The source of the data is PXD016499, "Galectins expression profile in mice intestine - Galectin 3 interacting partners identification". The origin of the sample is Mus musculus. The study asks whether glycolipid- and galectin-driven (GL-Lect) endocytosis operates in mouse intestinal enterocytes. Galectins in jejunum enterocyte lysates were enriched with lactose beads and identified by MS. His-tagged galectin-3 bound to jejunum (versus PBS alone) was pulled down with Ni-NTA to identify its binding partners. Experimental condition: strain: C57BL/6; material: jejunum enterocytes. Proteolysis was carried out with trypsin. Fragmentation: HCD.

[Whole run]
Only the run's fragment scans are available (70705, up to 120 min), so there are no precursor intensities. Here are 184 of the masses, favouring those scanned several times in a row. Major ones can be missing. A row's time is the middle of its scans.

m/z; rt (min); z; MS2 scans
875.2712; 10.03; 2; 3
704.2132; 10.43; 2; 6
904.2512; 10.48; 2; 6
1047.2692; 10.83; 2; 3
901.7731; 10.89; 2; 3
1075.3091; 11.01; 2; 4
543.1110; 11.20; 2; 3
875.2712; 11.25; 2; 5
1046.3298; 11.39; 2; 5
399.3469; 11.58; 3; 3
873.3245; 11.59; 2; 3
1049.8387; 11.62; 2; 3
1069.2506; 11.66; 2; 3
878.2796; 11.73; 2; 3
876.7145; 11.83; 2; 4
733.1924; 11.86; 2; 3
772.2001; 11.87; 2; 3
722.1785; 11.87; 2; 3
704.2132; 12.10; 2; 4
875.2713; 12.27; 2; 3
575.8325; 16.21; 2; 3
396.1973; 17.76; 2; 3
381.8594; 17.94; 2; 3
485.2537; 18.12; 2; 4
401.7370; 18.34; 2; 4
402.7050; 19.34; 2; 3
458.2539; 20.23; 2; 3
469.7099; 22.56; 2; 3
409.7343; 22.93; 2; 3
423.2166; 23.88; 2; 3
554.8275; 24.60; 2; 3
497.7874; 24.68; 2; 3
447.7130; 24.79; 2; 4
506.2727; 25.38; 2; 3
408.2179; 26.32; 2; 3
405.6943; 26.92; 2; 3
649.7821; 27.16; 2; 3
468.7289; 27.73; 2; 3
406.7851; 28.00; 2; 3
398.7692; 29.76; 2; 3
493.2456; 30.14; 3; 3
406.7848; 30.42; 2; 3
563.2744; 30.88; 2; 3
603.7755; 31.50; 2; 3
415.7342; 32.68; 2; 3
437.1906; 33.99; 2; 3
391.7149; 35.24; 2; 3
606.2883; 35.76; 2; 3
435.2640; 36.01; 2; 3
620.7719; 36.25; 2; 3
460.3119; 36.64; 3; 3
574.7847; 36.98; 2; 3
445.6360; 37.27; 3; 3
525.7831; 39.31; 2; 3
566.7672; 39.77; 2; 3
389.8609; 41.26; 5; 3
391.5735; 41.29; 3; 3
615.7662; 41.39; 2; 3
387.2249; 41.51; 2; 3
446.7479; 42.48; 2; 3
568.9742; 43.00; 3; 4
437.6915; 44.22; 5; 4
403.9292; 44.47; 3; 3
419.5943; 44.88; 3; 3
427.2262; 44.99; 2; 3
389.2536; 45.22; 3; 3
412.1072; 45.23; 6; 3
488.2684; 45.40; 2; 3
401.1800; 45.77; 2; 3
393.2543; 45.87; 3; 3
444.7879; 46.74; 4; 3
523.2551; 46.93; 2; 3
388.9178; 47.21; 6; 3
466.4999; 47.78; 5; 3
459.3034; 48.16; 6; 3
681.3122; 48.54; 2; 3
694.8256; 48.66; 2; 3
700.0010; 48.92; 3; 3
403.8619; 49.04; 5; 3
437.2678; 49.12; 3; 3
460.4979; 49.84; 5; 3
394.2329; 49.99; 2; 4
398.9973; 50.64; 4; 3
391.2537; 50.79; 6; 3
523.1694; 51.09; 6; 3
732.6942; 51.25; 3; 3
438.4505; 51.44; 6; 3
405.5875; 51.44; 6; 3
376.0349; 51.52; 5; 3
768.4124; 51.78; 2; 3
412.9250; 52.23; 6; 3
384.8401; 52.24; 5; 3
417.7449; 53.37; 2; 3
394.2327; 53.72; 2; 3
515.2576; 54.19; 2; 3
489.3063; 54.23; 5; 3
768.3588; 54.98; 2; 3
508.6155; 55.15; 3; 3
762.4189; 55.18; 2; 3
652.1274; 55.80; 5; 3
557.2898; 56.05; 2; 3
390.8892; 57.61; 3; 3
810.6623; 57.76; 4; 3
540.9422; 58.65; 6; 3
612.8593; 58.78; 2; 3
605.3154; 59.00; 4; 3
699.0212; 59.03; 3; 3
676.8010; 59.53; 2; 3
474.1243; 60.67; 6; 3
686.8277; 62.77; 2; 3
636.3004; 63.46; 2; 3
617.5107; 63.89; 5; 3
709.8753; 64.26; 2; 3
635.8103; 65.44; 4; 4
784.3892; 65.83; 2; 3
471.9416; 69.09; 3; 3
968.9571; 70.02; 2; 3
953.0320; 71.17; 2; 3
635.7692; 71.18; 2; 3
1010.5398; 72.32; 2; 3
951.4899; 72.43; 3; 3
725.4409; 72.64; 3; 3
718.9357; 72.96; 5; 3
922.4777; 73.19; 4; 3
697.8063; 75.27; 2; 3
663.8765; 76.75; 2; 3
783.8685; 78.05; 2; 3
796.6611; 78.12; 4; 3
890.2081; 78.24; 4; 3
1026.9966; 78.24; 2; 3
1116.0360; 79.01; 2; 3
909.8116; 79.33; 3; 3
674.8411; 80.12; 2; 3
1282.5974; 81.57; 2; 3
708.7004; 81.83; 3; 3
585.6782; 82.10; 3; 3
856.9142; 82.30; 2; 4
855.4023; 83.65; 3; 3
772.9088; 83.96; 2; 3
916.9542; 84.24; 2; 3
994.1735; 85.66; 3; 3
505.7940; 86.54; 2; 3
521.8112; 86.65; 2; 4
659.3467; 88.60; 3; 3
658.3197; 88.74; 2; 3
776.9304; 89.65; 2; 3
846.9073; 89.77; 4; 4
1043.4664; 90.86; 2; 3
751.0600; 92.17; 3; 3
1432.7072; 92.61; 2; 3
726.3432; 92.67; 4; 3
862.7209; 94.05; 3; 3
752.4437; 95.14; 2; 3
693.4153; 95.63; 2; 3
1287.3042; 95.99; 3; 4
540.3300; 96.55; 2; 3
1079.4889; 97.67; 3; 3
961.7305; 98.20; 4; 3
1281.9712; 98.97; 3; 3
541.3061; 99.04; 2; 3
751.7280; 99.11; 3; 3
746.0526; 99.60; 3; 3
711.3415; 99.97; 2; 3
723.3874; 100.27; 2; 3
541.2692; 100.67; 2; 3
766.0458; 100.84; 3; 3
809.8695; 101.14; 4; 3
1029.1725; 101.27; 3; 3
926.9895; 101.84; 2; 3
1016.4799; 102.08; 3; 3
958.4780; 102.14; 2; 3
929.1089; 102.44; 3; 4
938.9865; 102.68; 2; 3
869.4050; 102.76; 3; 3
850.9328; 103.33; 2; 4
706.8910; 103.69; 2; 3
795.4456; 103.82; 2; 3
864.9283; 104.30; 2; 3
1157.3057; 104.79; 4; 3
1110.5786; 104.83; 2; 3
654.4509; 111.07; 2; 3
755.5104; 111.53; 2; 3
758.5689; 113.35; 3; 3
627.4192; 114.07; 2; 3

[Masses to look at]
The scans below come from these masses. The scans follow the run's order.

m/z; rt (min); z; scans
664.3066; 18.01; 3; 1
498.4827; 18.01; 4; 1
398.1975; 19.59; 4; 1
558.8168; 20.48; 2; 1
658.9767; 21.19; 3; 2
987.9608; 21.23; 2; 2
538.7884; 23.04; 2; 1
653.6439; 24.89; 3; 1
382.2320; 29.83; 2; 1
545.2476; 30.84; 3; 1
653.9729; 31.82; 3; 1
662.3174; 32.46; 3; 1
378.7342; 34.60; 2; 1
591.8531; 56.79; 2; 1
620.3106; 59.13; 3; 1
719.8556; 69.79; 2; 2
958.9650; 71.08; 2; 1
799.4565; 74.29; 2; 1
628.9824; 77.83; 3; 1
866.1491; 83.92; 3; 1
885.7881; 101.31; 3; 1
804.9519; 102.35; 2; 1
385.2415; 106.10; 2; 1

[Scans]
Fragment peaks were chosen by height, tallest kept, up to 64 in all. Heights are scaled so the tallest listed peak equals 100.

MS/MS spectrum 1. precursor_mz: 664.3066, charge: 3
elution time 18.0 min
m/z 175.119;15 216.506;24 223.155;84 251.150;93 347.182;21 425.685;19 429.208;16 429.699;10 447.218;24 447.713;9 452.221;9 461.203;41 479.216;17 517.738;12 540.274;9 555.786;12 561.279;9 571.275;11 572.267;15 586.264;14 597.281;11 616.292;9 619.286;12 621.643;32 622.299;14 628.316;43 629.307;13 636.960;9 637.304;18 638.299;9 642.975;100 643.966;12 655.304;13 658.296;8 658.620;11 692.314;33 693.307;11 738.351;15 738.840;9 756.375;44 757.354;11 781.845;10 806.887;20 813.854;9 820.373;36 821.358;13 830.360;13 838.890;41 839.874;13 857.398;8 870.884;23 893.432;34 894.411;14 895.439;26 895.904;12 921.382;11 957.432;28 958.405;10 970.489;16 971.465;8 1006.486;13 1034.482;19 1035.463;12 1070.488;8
Matched peaks:
- y1+, 175.12
- y6+, 692.31
- y7+, 820.37
- y8+, 957.43
- y8++, 479.22
- y10++, 571.28
- y14++, 813.85
- y15++, 870.88
- b2+, 251.15
- b4+, 452.22
- b7++, 425.69
- b8+, 921.38
- b8++, 461.20
- b9+, 1034.48
- b9++, 517.74
- b10++, 586.26
- y6-CH4SO+, 628.32
- y7-CH4SO+, 756.38
- y8-CH4SO+, 893.43
- y8-CH4SO++, 447.22
- y12-NH3++, 693.31
- y15-CH4SO++, 838.89
- b3-H2O+, 347.18
- b5-NH3+, 572.27
- b8-CH4SO+, 857.40
- b9-CH4SO+, 970.49
- a2+, 223.16
- a9+, 1006.49
- p-CH4SO+++, 642.98
- p-H2O+++, 658.30
- p-NH3+++, 658.62
First choice: HLNSHM[Oxidation]NALHQGM[Oxidation]QANR
ID confidence: 99%

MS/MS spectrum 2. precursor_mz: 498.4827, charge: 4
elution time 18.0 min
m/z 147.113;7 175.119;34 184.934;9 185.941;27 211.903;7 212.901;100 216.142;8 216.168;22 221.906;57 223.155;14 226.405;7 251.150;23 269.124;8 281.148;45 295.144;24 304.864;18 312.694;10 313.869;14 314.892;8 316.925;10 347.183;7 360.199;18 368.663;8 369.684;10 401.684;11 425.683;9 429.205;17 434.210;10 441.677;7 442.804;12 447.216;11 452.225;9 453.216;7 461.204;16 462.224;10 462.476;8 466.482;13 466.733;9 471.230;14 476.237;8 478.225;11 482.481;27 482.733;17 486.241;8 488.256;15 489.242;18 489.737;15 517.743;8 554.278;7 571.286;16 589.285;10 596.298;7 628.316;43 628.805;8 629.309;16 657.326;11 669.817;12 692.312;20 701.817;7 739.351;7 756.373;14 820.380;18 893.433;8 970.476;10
The same neutral mass as scan 1, at another charge and at about the same time. Shared peaks include scan 1's b4+, b7++, b8++, b9++, y1+, y6+, y7+ and y10++.
Matched peaks:
- y1+, 175.12
- y3+, 360.20
- y4+, 488.26
- y6+, 692.31
- y7+, 820.38
- y10++, 571.29
- y12++, 701.82
- b2+, 251.15
- b4+, 452.23
- b5+, 589.29
- b5++, 295.14
- b6++, 368.66
- b7++, 425.68
- b8++, 461.20
- b9++, 517.74
- y4-NH3+, 471.23
- y6-CH4SO+, 628.32
- y7-CH4SO+, 756.37
- y8-CH4SO+, 893.43
- b3-H2O+, 347.18
- b4-H2O+, 434.21
- b12-H2O++, 669.82
- a2+, 223.16
- p-CH4SO++++, 482.48
- p-CH4SO++++ M+1, 482.73
First choice: HLNSHM[Oxidation]NALHQGM[Oxidation]QANR
ID confidence: 99%

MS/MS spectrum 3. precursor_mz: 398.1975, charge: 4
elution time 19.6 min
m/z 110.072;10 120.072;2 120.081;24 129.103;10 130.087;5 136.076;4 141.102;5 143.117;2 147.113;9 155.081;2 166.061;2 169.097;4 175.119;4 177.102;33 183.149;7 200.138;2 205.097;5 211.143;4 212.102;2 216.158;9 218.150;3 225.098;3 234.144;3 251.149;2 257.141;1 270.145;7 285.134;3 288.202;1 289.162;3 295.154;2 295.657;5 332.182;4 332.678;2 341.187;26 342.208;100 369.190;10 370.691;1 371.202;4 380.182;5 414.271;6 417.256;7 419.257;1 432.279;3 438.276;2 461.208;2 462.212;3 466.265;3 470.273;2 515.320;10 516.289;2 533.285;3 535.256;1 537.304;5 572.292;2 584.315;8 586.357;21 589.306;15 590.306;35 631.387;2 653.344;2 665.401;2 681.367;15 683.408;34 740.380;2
Matched peaks:
- y1+, 175.12
- y2+, 288.20
- y4+, 516.29
- y5+, 653.34
- y6+, 740.38
- y6++, 370.69
- b2+, 285.13
- a2+, 257.14
- immonium H, 110.07
- immonium F, 120.08
First choice: FHNLNSHSHNNLR
ID confidence: 90%

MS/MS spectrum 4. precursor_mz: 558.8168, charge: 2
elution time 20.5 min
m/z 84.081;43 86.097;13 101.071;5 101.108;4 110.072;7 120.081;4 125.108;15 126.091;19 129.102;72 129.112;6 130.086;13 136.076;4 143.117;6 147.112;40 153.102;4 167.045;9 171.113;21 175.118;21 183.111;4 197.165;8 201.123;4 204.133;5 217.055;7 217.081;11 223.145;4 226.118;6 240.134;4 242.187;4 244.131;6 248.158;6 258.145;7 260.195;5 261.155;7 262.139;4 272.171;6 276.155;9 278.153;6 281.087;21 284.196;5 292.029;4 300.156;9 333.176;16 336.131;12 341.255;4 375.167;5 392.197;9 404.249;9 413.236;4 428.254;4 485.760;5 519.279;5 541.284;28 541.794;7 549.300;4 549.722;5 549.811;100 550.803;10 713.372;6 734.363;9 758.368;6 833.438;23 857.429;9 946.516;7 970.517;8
Matched peaks:
- y1+, 147.11
- y2+, 276.16
- y3+, 404.25
- y4+, 519.28
- y6+, 734.36
- y7+, 833.44
- y8+, 946.52
- b1+, 171.11
- b2+, 284.20
- b6+, 713.37
- b8+, 970.52
- b8++, 485.76
- y1-H2O+, 129.10
- y1-NH3+, 130.09
- y2-H2O+, 258.15
- a1+, 143.12
- p-H2O++, 549.81
- immonium K-NH3, 84.08
- immonium L/I, 86.10
- immonium K, 101.11
First choice: [Acetyl]-KLVNTDKEK
ID confidence: 85%
Lower-ranked matches: anything else (15%)

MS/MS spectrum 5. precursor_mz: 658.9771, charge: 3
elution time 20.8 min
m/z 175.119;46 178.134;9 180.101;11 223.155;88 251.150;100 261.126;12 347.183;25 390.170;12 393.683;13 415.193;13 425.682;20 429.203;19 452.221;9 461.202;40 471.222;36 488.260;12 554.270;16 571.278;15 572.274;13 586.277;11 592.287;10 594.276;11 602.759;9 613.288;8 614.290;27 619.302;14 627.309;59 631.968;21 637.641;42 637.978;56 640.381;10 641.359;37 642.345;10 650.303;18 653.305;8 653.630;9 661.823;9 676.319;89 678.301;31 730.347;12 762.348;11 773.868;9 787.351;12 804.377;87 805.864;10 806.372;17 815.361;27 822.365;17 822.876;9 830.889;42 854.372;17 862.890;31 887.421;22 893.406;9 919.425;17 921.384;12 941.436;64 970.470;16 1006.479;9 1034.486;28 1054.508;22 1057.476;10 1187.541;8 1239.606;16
Compared with scan 1, this peptide measures about 15.99 Da lighter. Shared peaks include scan 1's b2+, b4+, b7++, b8+, b8++, b9+, b10++ and y1+. Moved by the same mass, divided by the ion's charge: scan 1's y6+ to 676.32, y7+ to 804.38, y8+ to 941.44, y8++ to 471.22, y14++ to 805.86.
Matched peaks:
- y1+, 175.12
- y4+, 488.26
- y5+, 619.30
- y6+, 676.32
- y7+, 804.38
- y8+, 941.44
- y8++, 471.22
- y9+, 1054.51
- y11+, 1239.61
- y13++, 762.35
- y14++, 805.86
- y15++, 862.89
- y16++, 919.43
- y16+++, 613.29
- b2+, 251.15
- b4+, 452.22
- b7++, 425.68
- b8+, 921.38
- b8++, 461.20
- b9+, 1034.49
- b10++, 586.28
- b11++, 650.30
- y7-NH3+, 787.35
- y13-CH4SO++, 730.35
- y14-CH4SO++, 773.87
- y15-CH4SO++, 830.89
- y15-NH3++, 854.37
- b3-H2O+, 347.18
- b5-H2O+, 571.28
- a2+, 223.16
- a8+, 893.41
- p-CH4SO+++, 637.64
- p-NH3+++, 653.31
- p-CH4SO+++ M+1, 637.98
- y14++ M+1, 806.37
First choice: HLNSHM[Oxidation]NALHQGMQANR
ID confidence: 99%

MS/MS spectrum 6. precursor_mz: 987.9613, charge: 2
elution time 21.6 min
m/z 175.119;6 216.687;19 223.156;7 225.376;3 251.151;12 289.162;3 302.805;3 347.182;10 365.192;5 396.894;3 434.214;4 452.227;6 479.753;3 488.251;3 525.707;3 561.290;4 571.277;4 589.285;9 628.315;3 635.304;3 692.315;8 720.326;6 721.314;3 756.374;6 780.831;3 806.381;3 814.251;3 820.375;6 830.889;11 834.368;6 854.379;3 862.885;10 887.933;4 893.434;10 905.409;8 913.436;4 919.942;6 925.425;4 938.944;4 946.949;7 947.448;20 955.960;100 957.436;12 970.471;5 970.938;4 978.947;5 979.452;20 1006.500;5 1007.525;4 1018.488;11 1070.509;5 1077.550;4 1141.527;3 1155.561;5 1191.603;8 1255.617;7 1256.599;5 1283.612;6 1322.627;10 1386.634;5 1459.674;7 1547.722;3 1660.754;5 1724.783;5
The same neutral mass as scan 5, in a different charge state. A modification may sit on another residue here, which would move the fragments between the two sites. Shared peaks include that scan's b2+, b4+, y1+, y4+ and y15++.
Matched peaks:
- y1+, 175.12
- y2+, 289.16
- y4+, 488.25
- y5+, 635.30
- y6+, 692.32
- y7+, 820.38
- y8+, 957.44
- y9+, 1070.51
- y10++, 571.28
- y11+, 1255.62
- y12+, 1386.63
- y15+, 1724.78
- y15++, 862.89
- b2+, 251.15
- b3+, 365.19
- b4+, 452.23
- b5+, 589.29
- b6+, 720.33
- b7+, 834.37
- b8+, 905.41
- b9+, 1018.49
- b10+, 1155.56
- b11+, 1283.61
- y6-CH4SO+, 628.32
- y7-CH4SO+, 756.37
- y8-CH4SO+, 893.43
- y10-CH4SO+, 1077.55
- y11-CH4SO+, 1191.60
- y15-CH4SO++, 830.89
- y15-NH3++, 854.38
- b3-H2O+, 347.18
- b4-H2O+, 434.21
- b12-H2O+, 1322.63
- a2+, 223.16
- a5+, 561.29
- p-CH4SO++, 955.96
- p-H2O++, 978.95
- p-NH3++, 979.45
First choice: HLNSHMNALHQGM[Oxidation]QANR
ID confidence: 99%

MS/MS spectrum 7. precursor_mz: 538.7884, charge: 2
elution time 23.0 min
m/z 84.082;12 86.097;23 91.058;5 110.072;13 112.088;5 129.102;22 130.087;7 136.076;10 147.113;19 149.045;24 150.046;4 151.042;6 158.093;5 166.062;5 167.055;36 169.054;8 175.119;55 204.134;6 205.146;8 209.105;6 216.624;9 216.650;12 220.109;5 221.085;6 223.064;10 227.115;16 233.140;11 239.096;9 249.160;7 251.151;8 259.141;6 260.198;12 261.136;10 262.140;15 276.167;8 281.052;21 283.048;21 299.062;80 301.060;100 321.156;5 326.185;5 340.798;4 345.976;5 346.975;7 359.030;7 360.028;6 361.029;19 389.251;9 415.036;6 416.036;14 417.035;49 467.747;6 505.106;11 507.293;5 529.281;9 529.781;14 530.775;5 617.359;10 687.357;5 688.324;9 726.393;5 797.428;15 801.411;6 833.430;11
Matched peaks:
- y1+, 175.12
- y2+, 276.17
- y3+, 389.25
- y5+, 617.36
- y7+, 833.43
- b6+, 688.32
- b7+, 801.41
- y1-NH3+, 158.09
- y2-NH3+, 259.14
- b2-NH3+, 227.12
- p-H2O++, 529.78
- immonium L/I, 86.10
- immonium R-NH3, 112.09
First choice: SRSEVELTR
ID confidence: 98%

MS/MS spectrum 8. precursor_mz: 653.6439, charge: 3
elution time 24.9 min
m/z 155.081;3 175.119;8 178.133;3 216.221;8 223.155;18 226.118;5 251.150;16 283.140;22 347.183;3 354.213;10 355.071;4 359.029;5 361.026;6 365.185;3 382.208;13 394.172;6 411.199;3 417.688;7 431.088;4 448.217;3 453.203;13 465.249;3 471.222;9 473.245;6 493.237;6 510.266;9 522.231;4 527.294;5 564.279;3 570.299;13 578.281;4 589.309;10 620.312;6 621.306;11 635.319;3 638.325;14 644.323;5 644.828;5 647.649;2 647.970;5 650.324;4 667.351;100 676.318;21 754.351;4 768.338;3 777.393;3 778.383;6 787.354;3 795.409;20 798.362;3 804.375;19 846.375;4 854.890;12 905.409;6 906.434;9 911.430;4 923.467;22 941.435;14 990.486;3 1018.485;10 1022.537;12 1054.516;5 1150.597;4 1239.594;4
Relative to scan 6, the neutral mass is about 16.00 Da lighter. The peaks in common include that scan's b2+, b8+, b9+ and y1+. Moved by the same mass: scan 6's y6+ to 676.32, y7+ to 804.38, y8+ to 941.44, y9+ to 1054.52, y11+ to 1239.59.
Matched peaks:
- y1+, 175.12
- y6+, 676.32
- y7+, 804.38
- y8+, 941.44
- y8++, 471.22
- y9+, 1054.52
- y11+, 1239.59
- y13++, 754.35
- y15++, 854.89
- y16++, 911.43
- b2+, 251.15
- b7++, 417.69
- b8+, 905.41
- b8++, 453.20
- b9+, 1018.49
- b10++, 578.28
- y7-NH3+, 787.35
- y15-NH3++, 846.38
- b3-H2O+, 347.18
- a2+, 223.16
- a9+, 990.49
- p-NH3+++, 647.97
First choice: HLNSHMNALHQGMQANR
ID confidence: 99%
Likely also present: GPQVQQPPPSNR, 2+, precursor 652.84. Ions: b2+ 155.08, b3+ 283.14, b4+ 382.21, y4+ 473.25, b5+ 510.27, y5+ 570.30, b6+ 638.33, y6+ 667.35, y7+ 795.41, y8+ 923.47, y9+ 1022.54, y10+ 1150.60

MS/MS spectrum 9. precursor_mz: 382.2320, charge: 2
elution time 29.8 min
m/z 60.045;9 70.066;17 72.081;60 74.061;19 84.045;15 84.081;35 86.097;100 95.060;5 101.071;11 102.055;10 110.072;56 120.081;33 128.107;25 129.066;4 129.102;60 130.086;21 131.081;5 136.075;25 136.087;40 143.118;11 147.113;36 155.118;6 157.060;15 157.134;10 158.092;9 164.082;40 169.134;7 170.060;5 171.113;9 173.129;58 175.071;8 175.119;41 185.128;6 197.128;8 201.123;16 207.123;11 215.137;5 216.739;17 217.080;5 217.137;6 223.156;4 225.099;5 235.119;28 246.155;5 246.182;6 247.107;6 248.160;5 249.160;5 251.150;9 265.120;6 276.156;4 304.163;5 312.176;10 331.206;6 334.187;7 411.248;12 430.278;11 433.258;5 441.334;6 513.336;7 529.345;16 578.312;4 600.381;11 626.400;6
Matched peaks:
- y1+, 175.12
- y3+, 331.21
- y4+, 430.28
- y5+, 529.35
- y6+, 600.38
- b1+, 164.08
- b2+, 235.12
- b3+, 334.19
- b4+, 433.26
- y1-NH3+, 158.09
- a1+, 136.09
- a2+, 207.12
- immonium V, 72.08
- immonium H, 110.07
First choice: [Delta:H(2)C(2)]-HAVVVGR
ID confidence: 85%
Lower-ranked matches: anything else (15%)

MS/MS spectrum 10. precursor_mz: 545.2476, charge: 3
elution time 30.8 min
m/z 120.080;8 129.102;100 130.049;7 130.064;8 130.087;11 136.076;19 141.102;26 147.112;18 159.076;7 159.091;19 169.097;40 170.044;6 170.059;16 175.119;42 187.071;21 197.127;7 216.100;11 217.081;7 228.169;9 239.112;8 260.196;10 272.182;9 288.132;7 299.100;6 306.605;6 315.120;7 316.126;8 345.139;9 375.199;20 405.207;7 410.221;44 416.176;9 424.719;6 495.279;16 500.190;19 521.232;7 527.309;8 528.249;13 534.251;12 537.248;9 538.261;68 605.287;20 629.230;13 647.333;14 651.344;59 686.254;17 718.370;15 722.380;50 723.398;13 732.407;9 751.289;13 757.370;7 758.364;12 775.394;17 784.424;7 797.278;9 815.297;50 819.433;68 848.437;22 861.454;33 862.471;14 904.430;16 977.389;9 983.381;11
Matched peaks:
- y1+, 175.12
- y3+, 375.20
- y4+, 538.26
- y5+, 651.34
- y6+, 722.38
- y7+, 819.43
- y7++, 410.22
- b2+, 239.11
- b4+, 500.19
- b5+, 629.23
- b5++, 315.12
- b6+, 686.25
- b7+, 815.30
- b9+, 983.38
- y4-NH3+, 521.23
- b5-NH3++, 306.61
- b7-H2O+, 797.28
- internal PA-CO, 141.10
- internal EG-CO, 159.08
- internal PA, 169.10
- internal EG, 187.07
- immonium Y, 136.08
First choice: HTM[Oxidation]NEGEPAIYAER
ID confidence: 99%

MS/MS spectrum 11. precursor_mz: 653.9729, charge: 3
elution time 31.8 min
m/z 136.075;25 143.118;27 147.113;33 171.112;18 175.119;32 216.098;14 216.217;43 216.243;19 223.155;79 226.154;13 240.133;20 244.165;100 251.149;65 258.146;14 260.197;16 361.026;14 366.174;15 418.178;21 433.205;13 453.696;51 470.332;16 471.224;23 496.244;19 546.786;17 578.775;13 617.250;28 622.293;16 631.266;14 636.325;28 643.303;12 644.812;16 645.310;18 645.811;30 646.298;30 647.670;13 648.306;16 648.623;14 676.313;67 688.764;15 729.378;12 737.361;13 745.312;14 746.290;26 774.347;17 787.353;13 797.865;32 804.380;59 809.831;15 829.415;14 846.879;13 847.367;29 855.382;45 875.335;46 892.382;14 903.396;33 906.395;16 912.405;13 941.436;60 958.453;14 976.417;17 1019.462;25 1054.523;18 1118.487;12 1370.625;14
Relative to scan 8, the neutral mass is about 0.99 Da heavier. Recurring here: that scan's b2+, y1+, y6+, y7+, y8+, y8++ and y9+. Shifted by that mass, divided by the ion's charge: scan 8's b7++ to 418.18, b8+ to 906.40, b8++ to 453.70, b9+ to 1019.46, b10++ to 578.78.
Matched peaks:
- y1+, 175.12
- y6+, 676.31
- y7+, 804.38
- y8+, 941.44
- y8++, 471.22
- y9+, 1054.52
- y12+, 1370.63
- y14++, 797.87
- y15++, 855.38
- b2+, 251.15
- b3+, 366.17
- b7++, 418.18
- b8+, 906.40
- b8++, 453.70
- b9+, 1019.46
- b10++, 578.78
- y7-NH3+, 787.35
- y15-NH3++, 846.88
- y16-NH3++, 903.40
- a2+, 223.16
- p-NH3+++, 648.31
First choice: HLN[Deamidated]SHMNALHQGMQANR
ID confidence: 98%

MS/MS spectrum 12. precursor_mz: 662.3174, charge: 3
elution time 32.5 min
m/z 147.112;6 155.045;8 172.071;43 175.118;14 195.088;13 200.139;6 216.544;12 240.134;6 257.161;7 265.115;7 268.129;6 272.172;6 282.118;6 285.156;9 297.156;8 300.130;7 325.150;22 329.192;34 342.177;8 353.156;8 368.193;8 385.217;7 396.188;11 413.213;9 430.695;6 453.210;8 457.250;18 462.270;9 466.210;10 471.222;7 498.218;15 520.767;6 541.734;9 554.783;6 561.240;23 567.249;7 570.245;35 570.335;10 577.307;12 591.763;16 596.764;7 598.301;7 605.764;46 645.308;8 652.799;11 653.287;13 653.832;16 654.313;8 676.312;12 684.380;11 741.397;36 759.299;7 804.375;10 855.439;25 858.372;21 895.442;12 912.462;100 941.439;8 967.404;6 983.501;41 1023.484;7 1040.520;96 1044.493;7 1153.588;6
Matched peaks:
- y1+, 175.12
- y6+, 676.31
- y7+, 804.38
- y8+, 941.44
- y8++, 471.22
- b7++, 430.70
- b8++, 466.21
- b9+, 1044.49
First choice: [Delta:H(2)C(2)]-HLNSHMNALHQGMQANR
ID confidence: 30%
Lower-ranked matches: anything else (70%)

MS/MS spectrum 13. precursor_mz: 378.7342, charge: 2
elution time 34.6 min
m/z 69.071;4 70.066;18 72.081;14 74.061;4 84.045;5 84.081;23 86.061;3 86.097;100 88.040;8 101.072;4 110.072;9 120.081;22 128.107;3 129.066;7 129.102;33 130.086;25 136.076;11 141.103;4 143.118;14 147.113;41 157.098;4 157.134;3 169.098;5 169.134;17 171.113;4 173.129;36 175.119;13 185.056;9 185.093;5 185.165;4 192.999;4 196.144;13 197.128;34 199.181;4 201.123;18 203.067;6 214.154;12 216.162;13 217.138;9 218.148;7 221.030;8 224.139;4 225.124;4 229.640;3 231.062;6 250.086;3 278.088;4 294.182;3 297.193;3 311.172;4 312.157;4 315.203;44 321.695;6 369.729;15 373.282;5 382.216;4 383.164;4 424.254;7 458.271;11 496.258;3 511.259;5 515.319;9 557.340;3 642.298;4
Matched peaks:
- y1+, 147.11
- y2+, 218.15
- y3+, 315.20
- y5+, 515.32
- y1-H2O+, 129.10
- y1-NH3+, 130.09
- y2-NH3+, 201.12
- y3-H2O+, 297.19
- b2-H2O+, 224.14
- b2-NH3+, 225.12
- b3-H2O+, 311.17
- b3-NH3+, 312.16
- b4-H2O+, 424.25
- a1+, 101.07
- a2+, 214.15
- p-H2O++, 369.73
- internal PA-CO, 141.10
- internal PA, 169.10
- immonium P, 70.07
- immonium Q-NH3, 84.05
- immonium K-NH3, 84.08
- immonium L/I, 86.10
First choice: QISLPAK
ID confidence: 75%
Lower-ranked matches: anything else (25%)

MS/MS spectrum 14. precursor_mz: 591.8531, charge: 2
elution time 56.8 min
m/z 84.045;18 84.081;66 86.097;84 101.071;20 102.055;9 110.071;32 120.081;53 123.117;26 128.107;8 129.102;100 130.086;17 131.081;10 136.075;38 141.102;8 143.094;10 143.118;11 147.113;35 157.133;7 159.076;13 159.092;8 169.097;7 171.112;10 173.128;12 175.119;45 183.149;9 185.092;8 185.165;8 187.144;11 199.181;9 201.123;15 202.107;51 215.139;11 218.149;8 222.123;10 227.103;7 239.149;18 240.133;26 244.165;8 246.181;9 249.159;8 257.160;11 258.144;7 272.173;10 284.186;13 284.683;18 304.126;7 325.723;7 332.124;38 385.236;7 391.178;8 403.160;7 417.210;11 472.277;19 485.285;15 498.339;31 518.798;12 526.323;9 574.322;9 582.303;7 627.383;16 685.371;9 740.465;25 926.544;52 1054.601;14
Matched peaks:
- y1+, 175.12
- y4+, 498.34
- y5+, 627.38
- y6+, 740.47
- y7+, 926.54
- y8+, 1054.60
- b2+, 257.16
- b5+, 685.37
- y8-H2O++, 518.80
- b2-H2O+, 239.15
- b2-NH3+, 240.13
- immonium E-H2O, 84.05
- immonium K-NH3, 84.08
- immonium L/I, 86.10
- immonium Q, 101.07
- immonium E, 102.06
- immonium W, 159.09
First choice: KQWLEPLLR
ID confidence: 99%

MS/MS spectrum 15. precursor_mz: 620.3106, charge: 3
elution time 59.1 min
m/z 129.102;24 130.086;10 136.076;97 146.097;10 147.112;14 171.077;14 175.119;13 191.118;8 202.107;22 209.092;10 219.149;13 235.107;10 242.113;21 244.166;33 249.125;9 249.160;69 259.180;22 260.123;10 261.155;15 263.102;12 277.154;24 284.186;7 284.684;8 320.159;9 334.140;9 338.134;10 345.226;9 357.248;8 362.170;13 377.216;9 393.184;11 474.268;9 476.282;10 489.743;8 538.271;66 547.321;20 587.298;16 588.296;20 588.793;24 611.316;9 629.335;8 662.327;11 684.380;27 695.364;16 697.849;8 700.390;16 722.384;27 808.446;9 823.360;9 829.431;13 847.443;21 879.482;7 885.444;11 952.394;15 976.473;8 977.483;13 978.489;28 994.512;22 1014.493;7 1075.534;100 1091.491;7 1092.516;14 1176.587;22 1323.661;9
Matched peaks:
- y1+, 175.12
- y3+, 377.22
- y4+, 476.28
- y5+, 547.32
- y6+, 684.38
- y7+, 847.44
- y8+, 978.49
- y8++, 489.74
- y9+, 1075.53
- y9++, 538.27
- y10+, 1176.59
- y10++, 588.79
- y11+, 1323.66
- y11++, 662.33
- y12++, 697.85
- b2+, 277.15
- y7-H2O+, 829.43
- a2+, 249.16
- internal STA-H2O, 242.11
- internal FT, 249.13
- internal STA, 260.12
- internal TAF, 320.16
- immonium Y, 136.08
First choice: IYSTAFTPMYHAVTTR
ID confidence: 99%

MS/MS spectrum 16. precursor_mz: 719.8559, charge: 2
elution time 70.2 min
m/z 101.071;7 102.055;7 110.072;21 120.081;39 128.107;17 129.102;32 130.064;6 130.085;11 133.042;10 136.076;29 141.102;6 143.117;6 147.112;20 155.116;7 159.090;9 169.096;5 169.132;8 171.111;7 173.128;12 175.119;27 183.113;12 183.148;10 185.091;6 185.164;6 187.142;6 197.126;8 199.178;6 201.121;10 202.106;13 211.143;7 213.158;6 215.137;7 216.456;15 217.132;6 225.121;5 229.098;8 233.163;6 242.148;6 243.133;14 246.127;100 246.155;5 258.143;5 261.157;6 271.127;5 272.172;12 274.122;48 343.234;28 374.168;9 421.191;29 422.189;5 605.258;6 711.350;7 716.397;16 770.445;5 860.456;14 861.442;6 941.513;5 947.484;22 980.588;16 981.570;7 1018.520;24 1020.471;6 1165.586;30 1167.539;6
Matched peaks:
- y1+, 147.11
- y3+, 343.23
- y6+, 716.40
- y8+, 860.46
- y9+, 947.48
- y10+, 1018.52
- y11+, 1165.59
- b2+, 274.12
- b3+, 421.19
- y1-H2O+, 129.10
- y1-NH3+, 130.09
- a1+, 133.04
- a2+, 246.13
- internal PV-CO, 169.13
- internal SP, 185.09
- internal PV, 197.13
- internal LF-CO, 233.16
- internal LF, 261.16
- internal PFE, 374.17
- immonium E, 102.06
- immonium F, 120.08
First choice: C[Carbamidomethyl]LFASGSPFEPVK
ID confidence: 99%

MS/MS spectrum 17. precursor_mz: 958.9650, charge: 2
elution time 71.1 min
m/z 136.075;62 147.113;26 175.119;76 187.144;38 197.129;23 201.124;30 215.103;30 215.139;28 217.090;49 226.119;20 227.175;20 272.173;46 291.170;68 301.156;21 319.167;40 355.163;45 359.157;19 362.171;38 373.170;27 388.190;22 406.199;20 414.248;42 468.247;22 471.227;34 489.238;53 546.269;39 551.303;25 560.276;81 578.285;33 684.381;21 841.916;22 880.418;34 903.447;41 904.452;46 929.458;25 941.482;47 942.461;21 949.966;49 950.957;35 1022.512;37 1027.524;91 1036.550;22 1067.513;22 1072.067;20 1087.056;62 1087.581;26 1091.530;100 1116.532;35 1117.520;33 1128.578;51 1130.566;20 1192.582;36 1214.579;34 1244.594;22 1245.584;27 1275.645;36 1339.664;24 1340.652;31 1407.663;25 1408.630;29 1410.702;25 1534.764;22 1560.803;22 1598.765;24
Matched peaks:
- y1+, 175.12
- y6+, 684.38
- y9+, 1091.53
- y9++, 546.27
- y10+, 1192.58
- y11+, 1339.66
- y12+, 1410.70
- y14+, 1598.77
- b2+, 319.17
- b3+, 406.20
- b5+, 578.29
- y10-CH4SO+, 1128.58
- y11-CH4SO+, 1275.65
- y14-CH4SO+, 1534.76
- b2-H2O+, 301.16
- b3-H2O+, 388.19
- b4-H2O+, 489.24
- b5-H2O+, 560.28
- a2+, 291.17
- p-H2O++, 949.97
- immonium Y, 136.08
First choice: [Acetyl]-IYSTAFTPM[Oxidation]YHAVTTR
ID confidence: 85%
Lower-ranked matches: anything else (15%)

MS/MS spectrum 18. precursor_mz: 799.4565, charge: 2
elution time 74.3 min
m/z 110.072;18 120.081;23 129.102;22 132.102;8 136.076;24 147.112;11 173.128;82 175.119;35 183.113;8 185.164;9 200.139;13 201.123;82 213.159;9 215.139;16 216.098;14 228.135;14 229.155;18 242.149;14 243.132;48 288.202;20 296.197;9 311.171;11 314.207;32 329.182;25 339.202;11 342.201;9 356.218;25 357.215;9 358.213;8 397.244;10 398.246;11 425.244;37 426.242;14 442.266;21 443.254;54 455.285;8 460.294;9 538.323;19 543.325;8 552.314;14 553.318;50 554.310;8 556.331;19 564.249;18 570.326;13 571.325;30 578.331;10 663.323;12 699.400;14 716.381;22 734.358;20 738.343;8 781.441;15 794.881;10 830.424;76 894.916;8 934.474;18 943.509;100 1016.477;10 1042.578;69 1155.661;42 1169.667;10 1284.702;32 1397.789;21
Matched peaks:
- y1+, 175.12
- y2+, 288.20
- y4+, 553.32
- y5+, 716.38
- y6+, 830.42
- y7+, 943.51
- y8+, 1042.58
- y9+, 1155.66
- y9++, 578.33
- y10+, 1284.70
- y11+, 1397.79
- y11++, 699.40
- b2+, 201.12
- b3+, 314.21
- b4+, 443.25
- b5+, 556.33
- b2-H2O+, 183.11
- b3-H2O+, 296.20
- b4-H2O+, 425.24
- b5-H2O+, 538.32
- a2+, 173.13
- internal VL-CO, 185.16
- internal IN-CO, 200.14
- internal VL, 213.16
- internal LE-CO, 215.14
- internal IN, 228.14
- internal LE, 243.13
- internal VLE, 342.20
- internal LEL, 356.22
- internal VLEL, 455.29
- immonium H, 110.07
- immonium Y, 136.08
First choice: TVLELVINYQHLR
ID confidence: 99%

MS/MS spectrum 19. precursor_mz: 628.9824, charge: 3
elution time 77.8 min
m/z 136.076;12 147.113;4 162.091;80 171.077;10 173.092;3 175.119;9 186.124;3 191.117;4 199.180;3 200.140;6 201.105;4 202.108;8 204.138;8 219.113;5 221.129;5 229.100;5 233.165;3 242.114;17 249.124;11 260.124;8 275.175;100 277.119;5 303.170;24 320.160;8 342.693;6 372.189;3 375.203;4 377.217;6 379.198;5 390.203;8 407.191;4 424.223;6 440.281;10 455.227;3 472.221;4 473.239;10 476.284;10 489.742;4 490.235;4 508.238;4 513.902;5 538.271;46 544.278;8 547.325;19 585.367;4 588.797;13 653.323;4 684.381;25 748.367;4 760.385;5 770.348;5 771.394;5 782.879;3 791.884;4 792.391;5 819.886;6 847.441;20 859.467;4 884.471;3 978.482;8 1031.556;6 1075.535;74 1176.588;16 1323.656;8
Compared with scan 15, the neutral mass is about 26.02 Da heavier. Shared peaks include scan 15's y7+, y8+, y8++, y9+, y9++, y10+, y10++ and y11+. Moved by the same mass: that scan's b2+ to 303.17.
Matched peaks:
- y1+, 175.12
- y3+, 377.22
- y4+, 476.28
- y5+, 547.33
- y6+, 684.38
- y6++, 342.69
- y7+, 847.44
- y7++, 424.22
- y8+, 978.48
- y8++, 489.74
- y9+, 1075.54
- y9++, 538.27
- y10+, 1176.59
- y10++, 588.80
- y11+, 1323.66
- y13++, 748.37
- y14++, 791.88
- b2+, 303.17
- b3+, 390.20
- y11-H2O++, 653.32
- y14-H2O++, 782.88
- b3-H2O+, 372.19
- b4-H2O+, 473.24
- b5-H2O+, 544.28
- b7-H2O+, 792.39
- a2+, 275.18
- internal TA, 173.09
- internal AF-CO, 191.12
- internal PM-CO, 201.11
- internal AF, 219.11
- internal FT-CO, 221.13
- internal PM, 229.10
- internal STA-H2O, 242.11
- internal FT, 249.12
- internal STA, 260.12
- internal TAF, 320.16
- internal STAF, 407.19
- immonium Y, 136.08
First choice: [Delta:H(2)C(2)]-IYSTAFTPMYHAVTTR
ID confidence: 85%
Lower-ranked matches: anything else (15%)

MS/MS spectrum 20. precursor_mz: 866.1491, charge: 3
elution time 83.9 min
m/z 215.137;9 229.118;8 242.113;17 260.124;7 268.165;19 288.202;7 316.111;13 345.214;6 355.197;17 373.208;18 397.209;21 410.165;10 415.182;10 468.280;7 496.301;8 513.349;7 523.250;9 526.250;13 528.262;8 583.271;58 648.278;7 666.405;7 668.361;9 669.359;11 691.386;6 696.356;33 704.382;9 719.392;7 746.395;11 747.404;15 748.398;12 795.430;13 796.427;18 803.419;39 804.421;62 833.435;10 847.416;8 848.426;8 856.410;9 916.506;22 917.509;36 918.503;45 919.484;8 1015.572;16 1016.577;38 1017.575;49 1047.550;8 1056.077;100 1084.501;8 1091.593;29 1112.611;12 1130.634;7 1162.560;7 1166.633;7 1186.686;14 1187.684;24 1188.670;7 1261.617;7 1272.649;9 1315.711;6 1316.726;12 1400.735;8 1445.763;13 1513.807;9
Matched peaks:
- y2+, 288.20
- y4+, 513.35
- y10+, 1272.65
- y11+, 1400.74
- y18++, 1056.08
- y19++, 1112.61
- b3+, 260.12
- b4+, 373.21
- y18-NH3++, 1047.55
- b3-H2O+, 242.11
- b4-H2O+, 355.20
- b5-H2O+, 468.28
- a4+, 345.21
First choice: GTTLIPNLSSVLKDETVWEKPLR
ID confidence: 90%

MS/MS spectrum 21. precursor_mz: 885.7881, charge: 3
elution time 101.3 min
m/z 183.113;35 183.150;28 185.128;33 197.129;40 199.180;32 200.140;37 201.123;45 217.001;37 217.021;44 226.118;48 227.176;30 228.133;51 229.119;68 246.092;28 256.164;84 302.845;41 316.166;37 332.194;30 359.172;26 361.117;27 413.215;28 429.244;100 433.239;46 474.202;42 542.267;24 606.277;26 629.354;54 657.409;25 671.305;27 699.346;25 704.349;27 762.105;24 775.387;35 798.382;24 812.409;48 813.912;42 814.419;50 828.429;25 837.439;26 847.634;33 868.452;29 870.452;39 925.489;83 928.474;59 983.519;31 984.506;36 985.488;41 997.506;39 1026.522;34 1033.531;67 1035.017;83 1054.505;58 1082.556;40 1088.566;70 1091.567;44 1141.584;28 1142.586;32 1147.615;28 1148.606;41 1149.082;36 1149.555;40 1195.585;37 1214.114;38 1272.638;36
Matched peaks:
- y3+, 332.19
- y4+, 433.24
- y6+, 629.35
- y8+, 928.47
- y14++, 813.91
- y15++, 870.45
- y17++, 984.51
- y18++, 1035.02
- y19++, 1091.57
- y20++, 1148.61
- y21++, 1214.11
- b2+, 229.12
- b4+, 474.20
- y7-NH3+, 814.42
- y18-NH3++, 1026.52
- y19-H2O++, 1082.56
- b6-NH3+, 671.31
- a2+, 201.12
- internal MNL, 359.17
- internal DMN, 361.12
First choice: IDMNLTDLLGELQRDPW[Oxidation]PVTQGK
ID confidence: 70%
Lower-ranked matches: IDMNLTDLLGELQRDP[Oxidation]WPVTQGK (5%); anything else (25%)
The site of the modification is ambiguous.

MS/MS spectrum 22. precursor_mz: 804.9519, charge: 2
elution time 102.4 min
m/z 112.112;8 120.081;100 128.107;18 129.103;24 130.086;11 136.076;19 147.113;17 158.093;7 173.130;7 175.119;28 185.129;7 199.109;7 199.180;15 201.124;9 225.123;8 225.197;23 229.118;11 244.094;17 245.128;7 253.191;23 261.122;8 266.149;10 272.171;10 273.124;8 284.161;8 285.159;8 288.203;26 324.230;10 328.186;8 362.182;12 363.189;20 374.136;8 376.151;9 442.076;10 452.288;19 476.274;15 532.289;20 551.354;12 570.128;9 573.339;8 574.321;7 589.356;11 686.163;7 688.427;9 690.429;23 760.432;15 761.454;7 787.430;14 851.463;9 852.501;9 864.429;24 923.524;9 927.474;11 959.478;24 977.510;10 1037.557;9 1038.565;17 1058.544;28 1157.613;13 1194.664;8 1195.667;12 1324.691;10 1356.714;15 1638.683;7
Matched peaks:
- y1+, 175.12
- y2+, 272.17
- y5+, 573.34
- y7+, 787.43
- y9+, 959.48
- y10+, 1058.54
- y11+, 1157.61
- y13+, 1356.71
- b2+, 253.19
- b3+, 324.23
- b4+, 452.29
- b5+, 551.35
- y1-NH3+, 158.09
- b7-NH3+, 690.43
- a1+, 112.11
- a2+, 225.20
First choice: [Delta:H(2)C(2)]-ILAQVVGDVDTSLPR
ID confidence: 85%
Lower-ranked matches: anything else (15%)

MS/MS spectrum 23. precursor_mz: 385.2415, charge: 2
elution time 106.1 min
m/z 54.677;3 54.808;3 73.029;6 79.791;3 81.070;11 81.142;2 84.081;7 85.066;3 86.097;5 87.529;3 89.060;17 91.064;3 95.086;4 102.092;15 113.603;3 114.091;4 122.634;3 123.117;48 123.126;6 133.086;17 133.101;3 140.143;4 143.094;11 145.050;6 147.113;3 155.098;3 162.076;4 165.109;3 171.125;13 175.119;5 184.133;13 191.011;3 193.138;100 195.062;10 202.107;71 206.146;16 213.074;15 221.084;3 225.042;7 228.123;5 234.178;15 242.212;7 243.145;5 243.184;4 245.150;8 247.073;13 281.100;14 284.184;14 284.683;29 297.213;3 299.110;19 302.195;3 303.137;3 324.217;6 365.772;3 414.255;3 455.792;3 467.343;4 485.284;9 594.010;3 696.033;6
Matched peaks: nothing assigned
First choice: no confident match

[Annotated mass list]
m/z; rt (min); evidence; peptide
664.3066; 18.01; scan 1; HLNSHM[Oxidation]NALHQGM[Oxidation]QANR
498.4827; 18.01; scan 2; HLNSHM[Oxidation]NALHQGM[Oxidation]QANR
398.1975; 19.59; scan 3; FHNLNSHSHNNLR
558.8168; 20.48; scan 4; [Acetyl]-KLVNTDKEK
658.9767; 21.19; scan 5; HLNSHM[Oxidation]NALHQGMQANR
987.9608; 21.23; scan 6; HLNSHMNALHQGM[Oxidation]QANR
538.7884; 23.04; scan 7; SRSEVELTR
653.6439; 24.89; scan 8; HLNSHMNALHQGMQANR
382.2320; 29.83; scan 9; [Delta:H(2)C(2)]-HAVVVGR
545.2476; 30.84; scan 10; HTM[Oxidation]NEGEPAIYAER
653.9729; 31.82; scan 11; HLN[Deamidated]SHMNALHQGMQANR
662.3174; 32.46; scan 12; [Delta:H(2)C(2)]-HLNSHMNALHQGMQANR (only a guess)
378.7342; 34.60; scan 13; QISLPAK (uncertain)
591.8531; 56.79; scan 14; KQWLEPLLR
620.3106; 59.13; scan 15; IYSTAFTPMYHAVTTR
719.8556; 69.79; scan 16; C[Carbamidomethyl]LFASGSPFEPVK
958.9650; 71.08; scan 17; [Acetyl]-IYSTAFTPM[Oxidation]YHAVTTR
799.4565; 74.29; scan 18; TVLELVINYQHLR
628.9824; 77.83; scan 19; [Delta:H(2)C(2)]-IYSTAFTPMYHAVTTR
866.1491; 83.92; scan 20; GTTLIPNLSSVLKDETVWEKPLR
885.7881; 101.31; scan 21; IDMNLTDLLGELQRDPW[Oxidation]PVTQGK (uncertain)
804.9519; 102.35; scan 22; [Delta:H(2)C(2)]-ILAQVVGDVDTSLPR
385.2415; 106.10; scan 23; unknown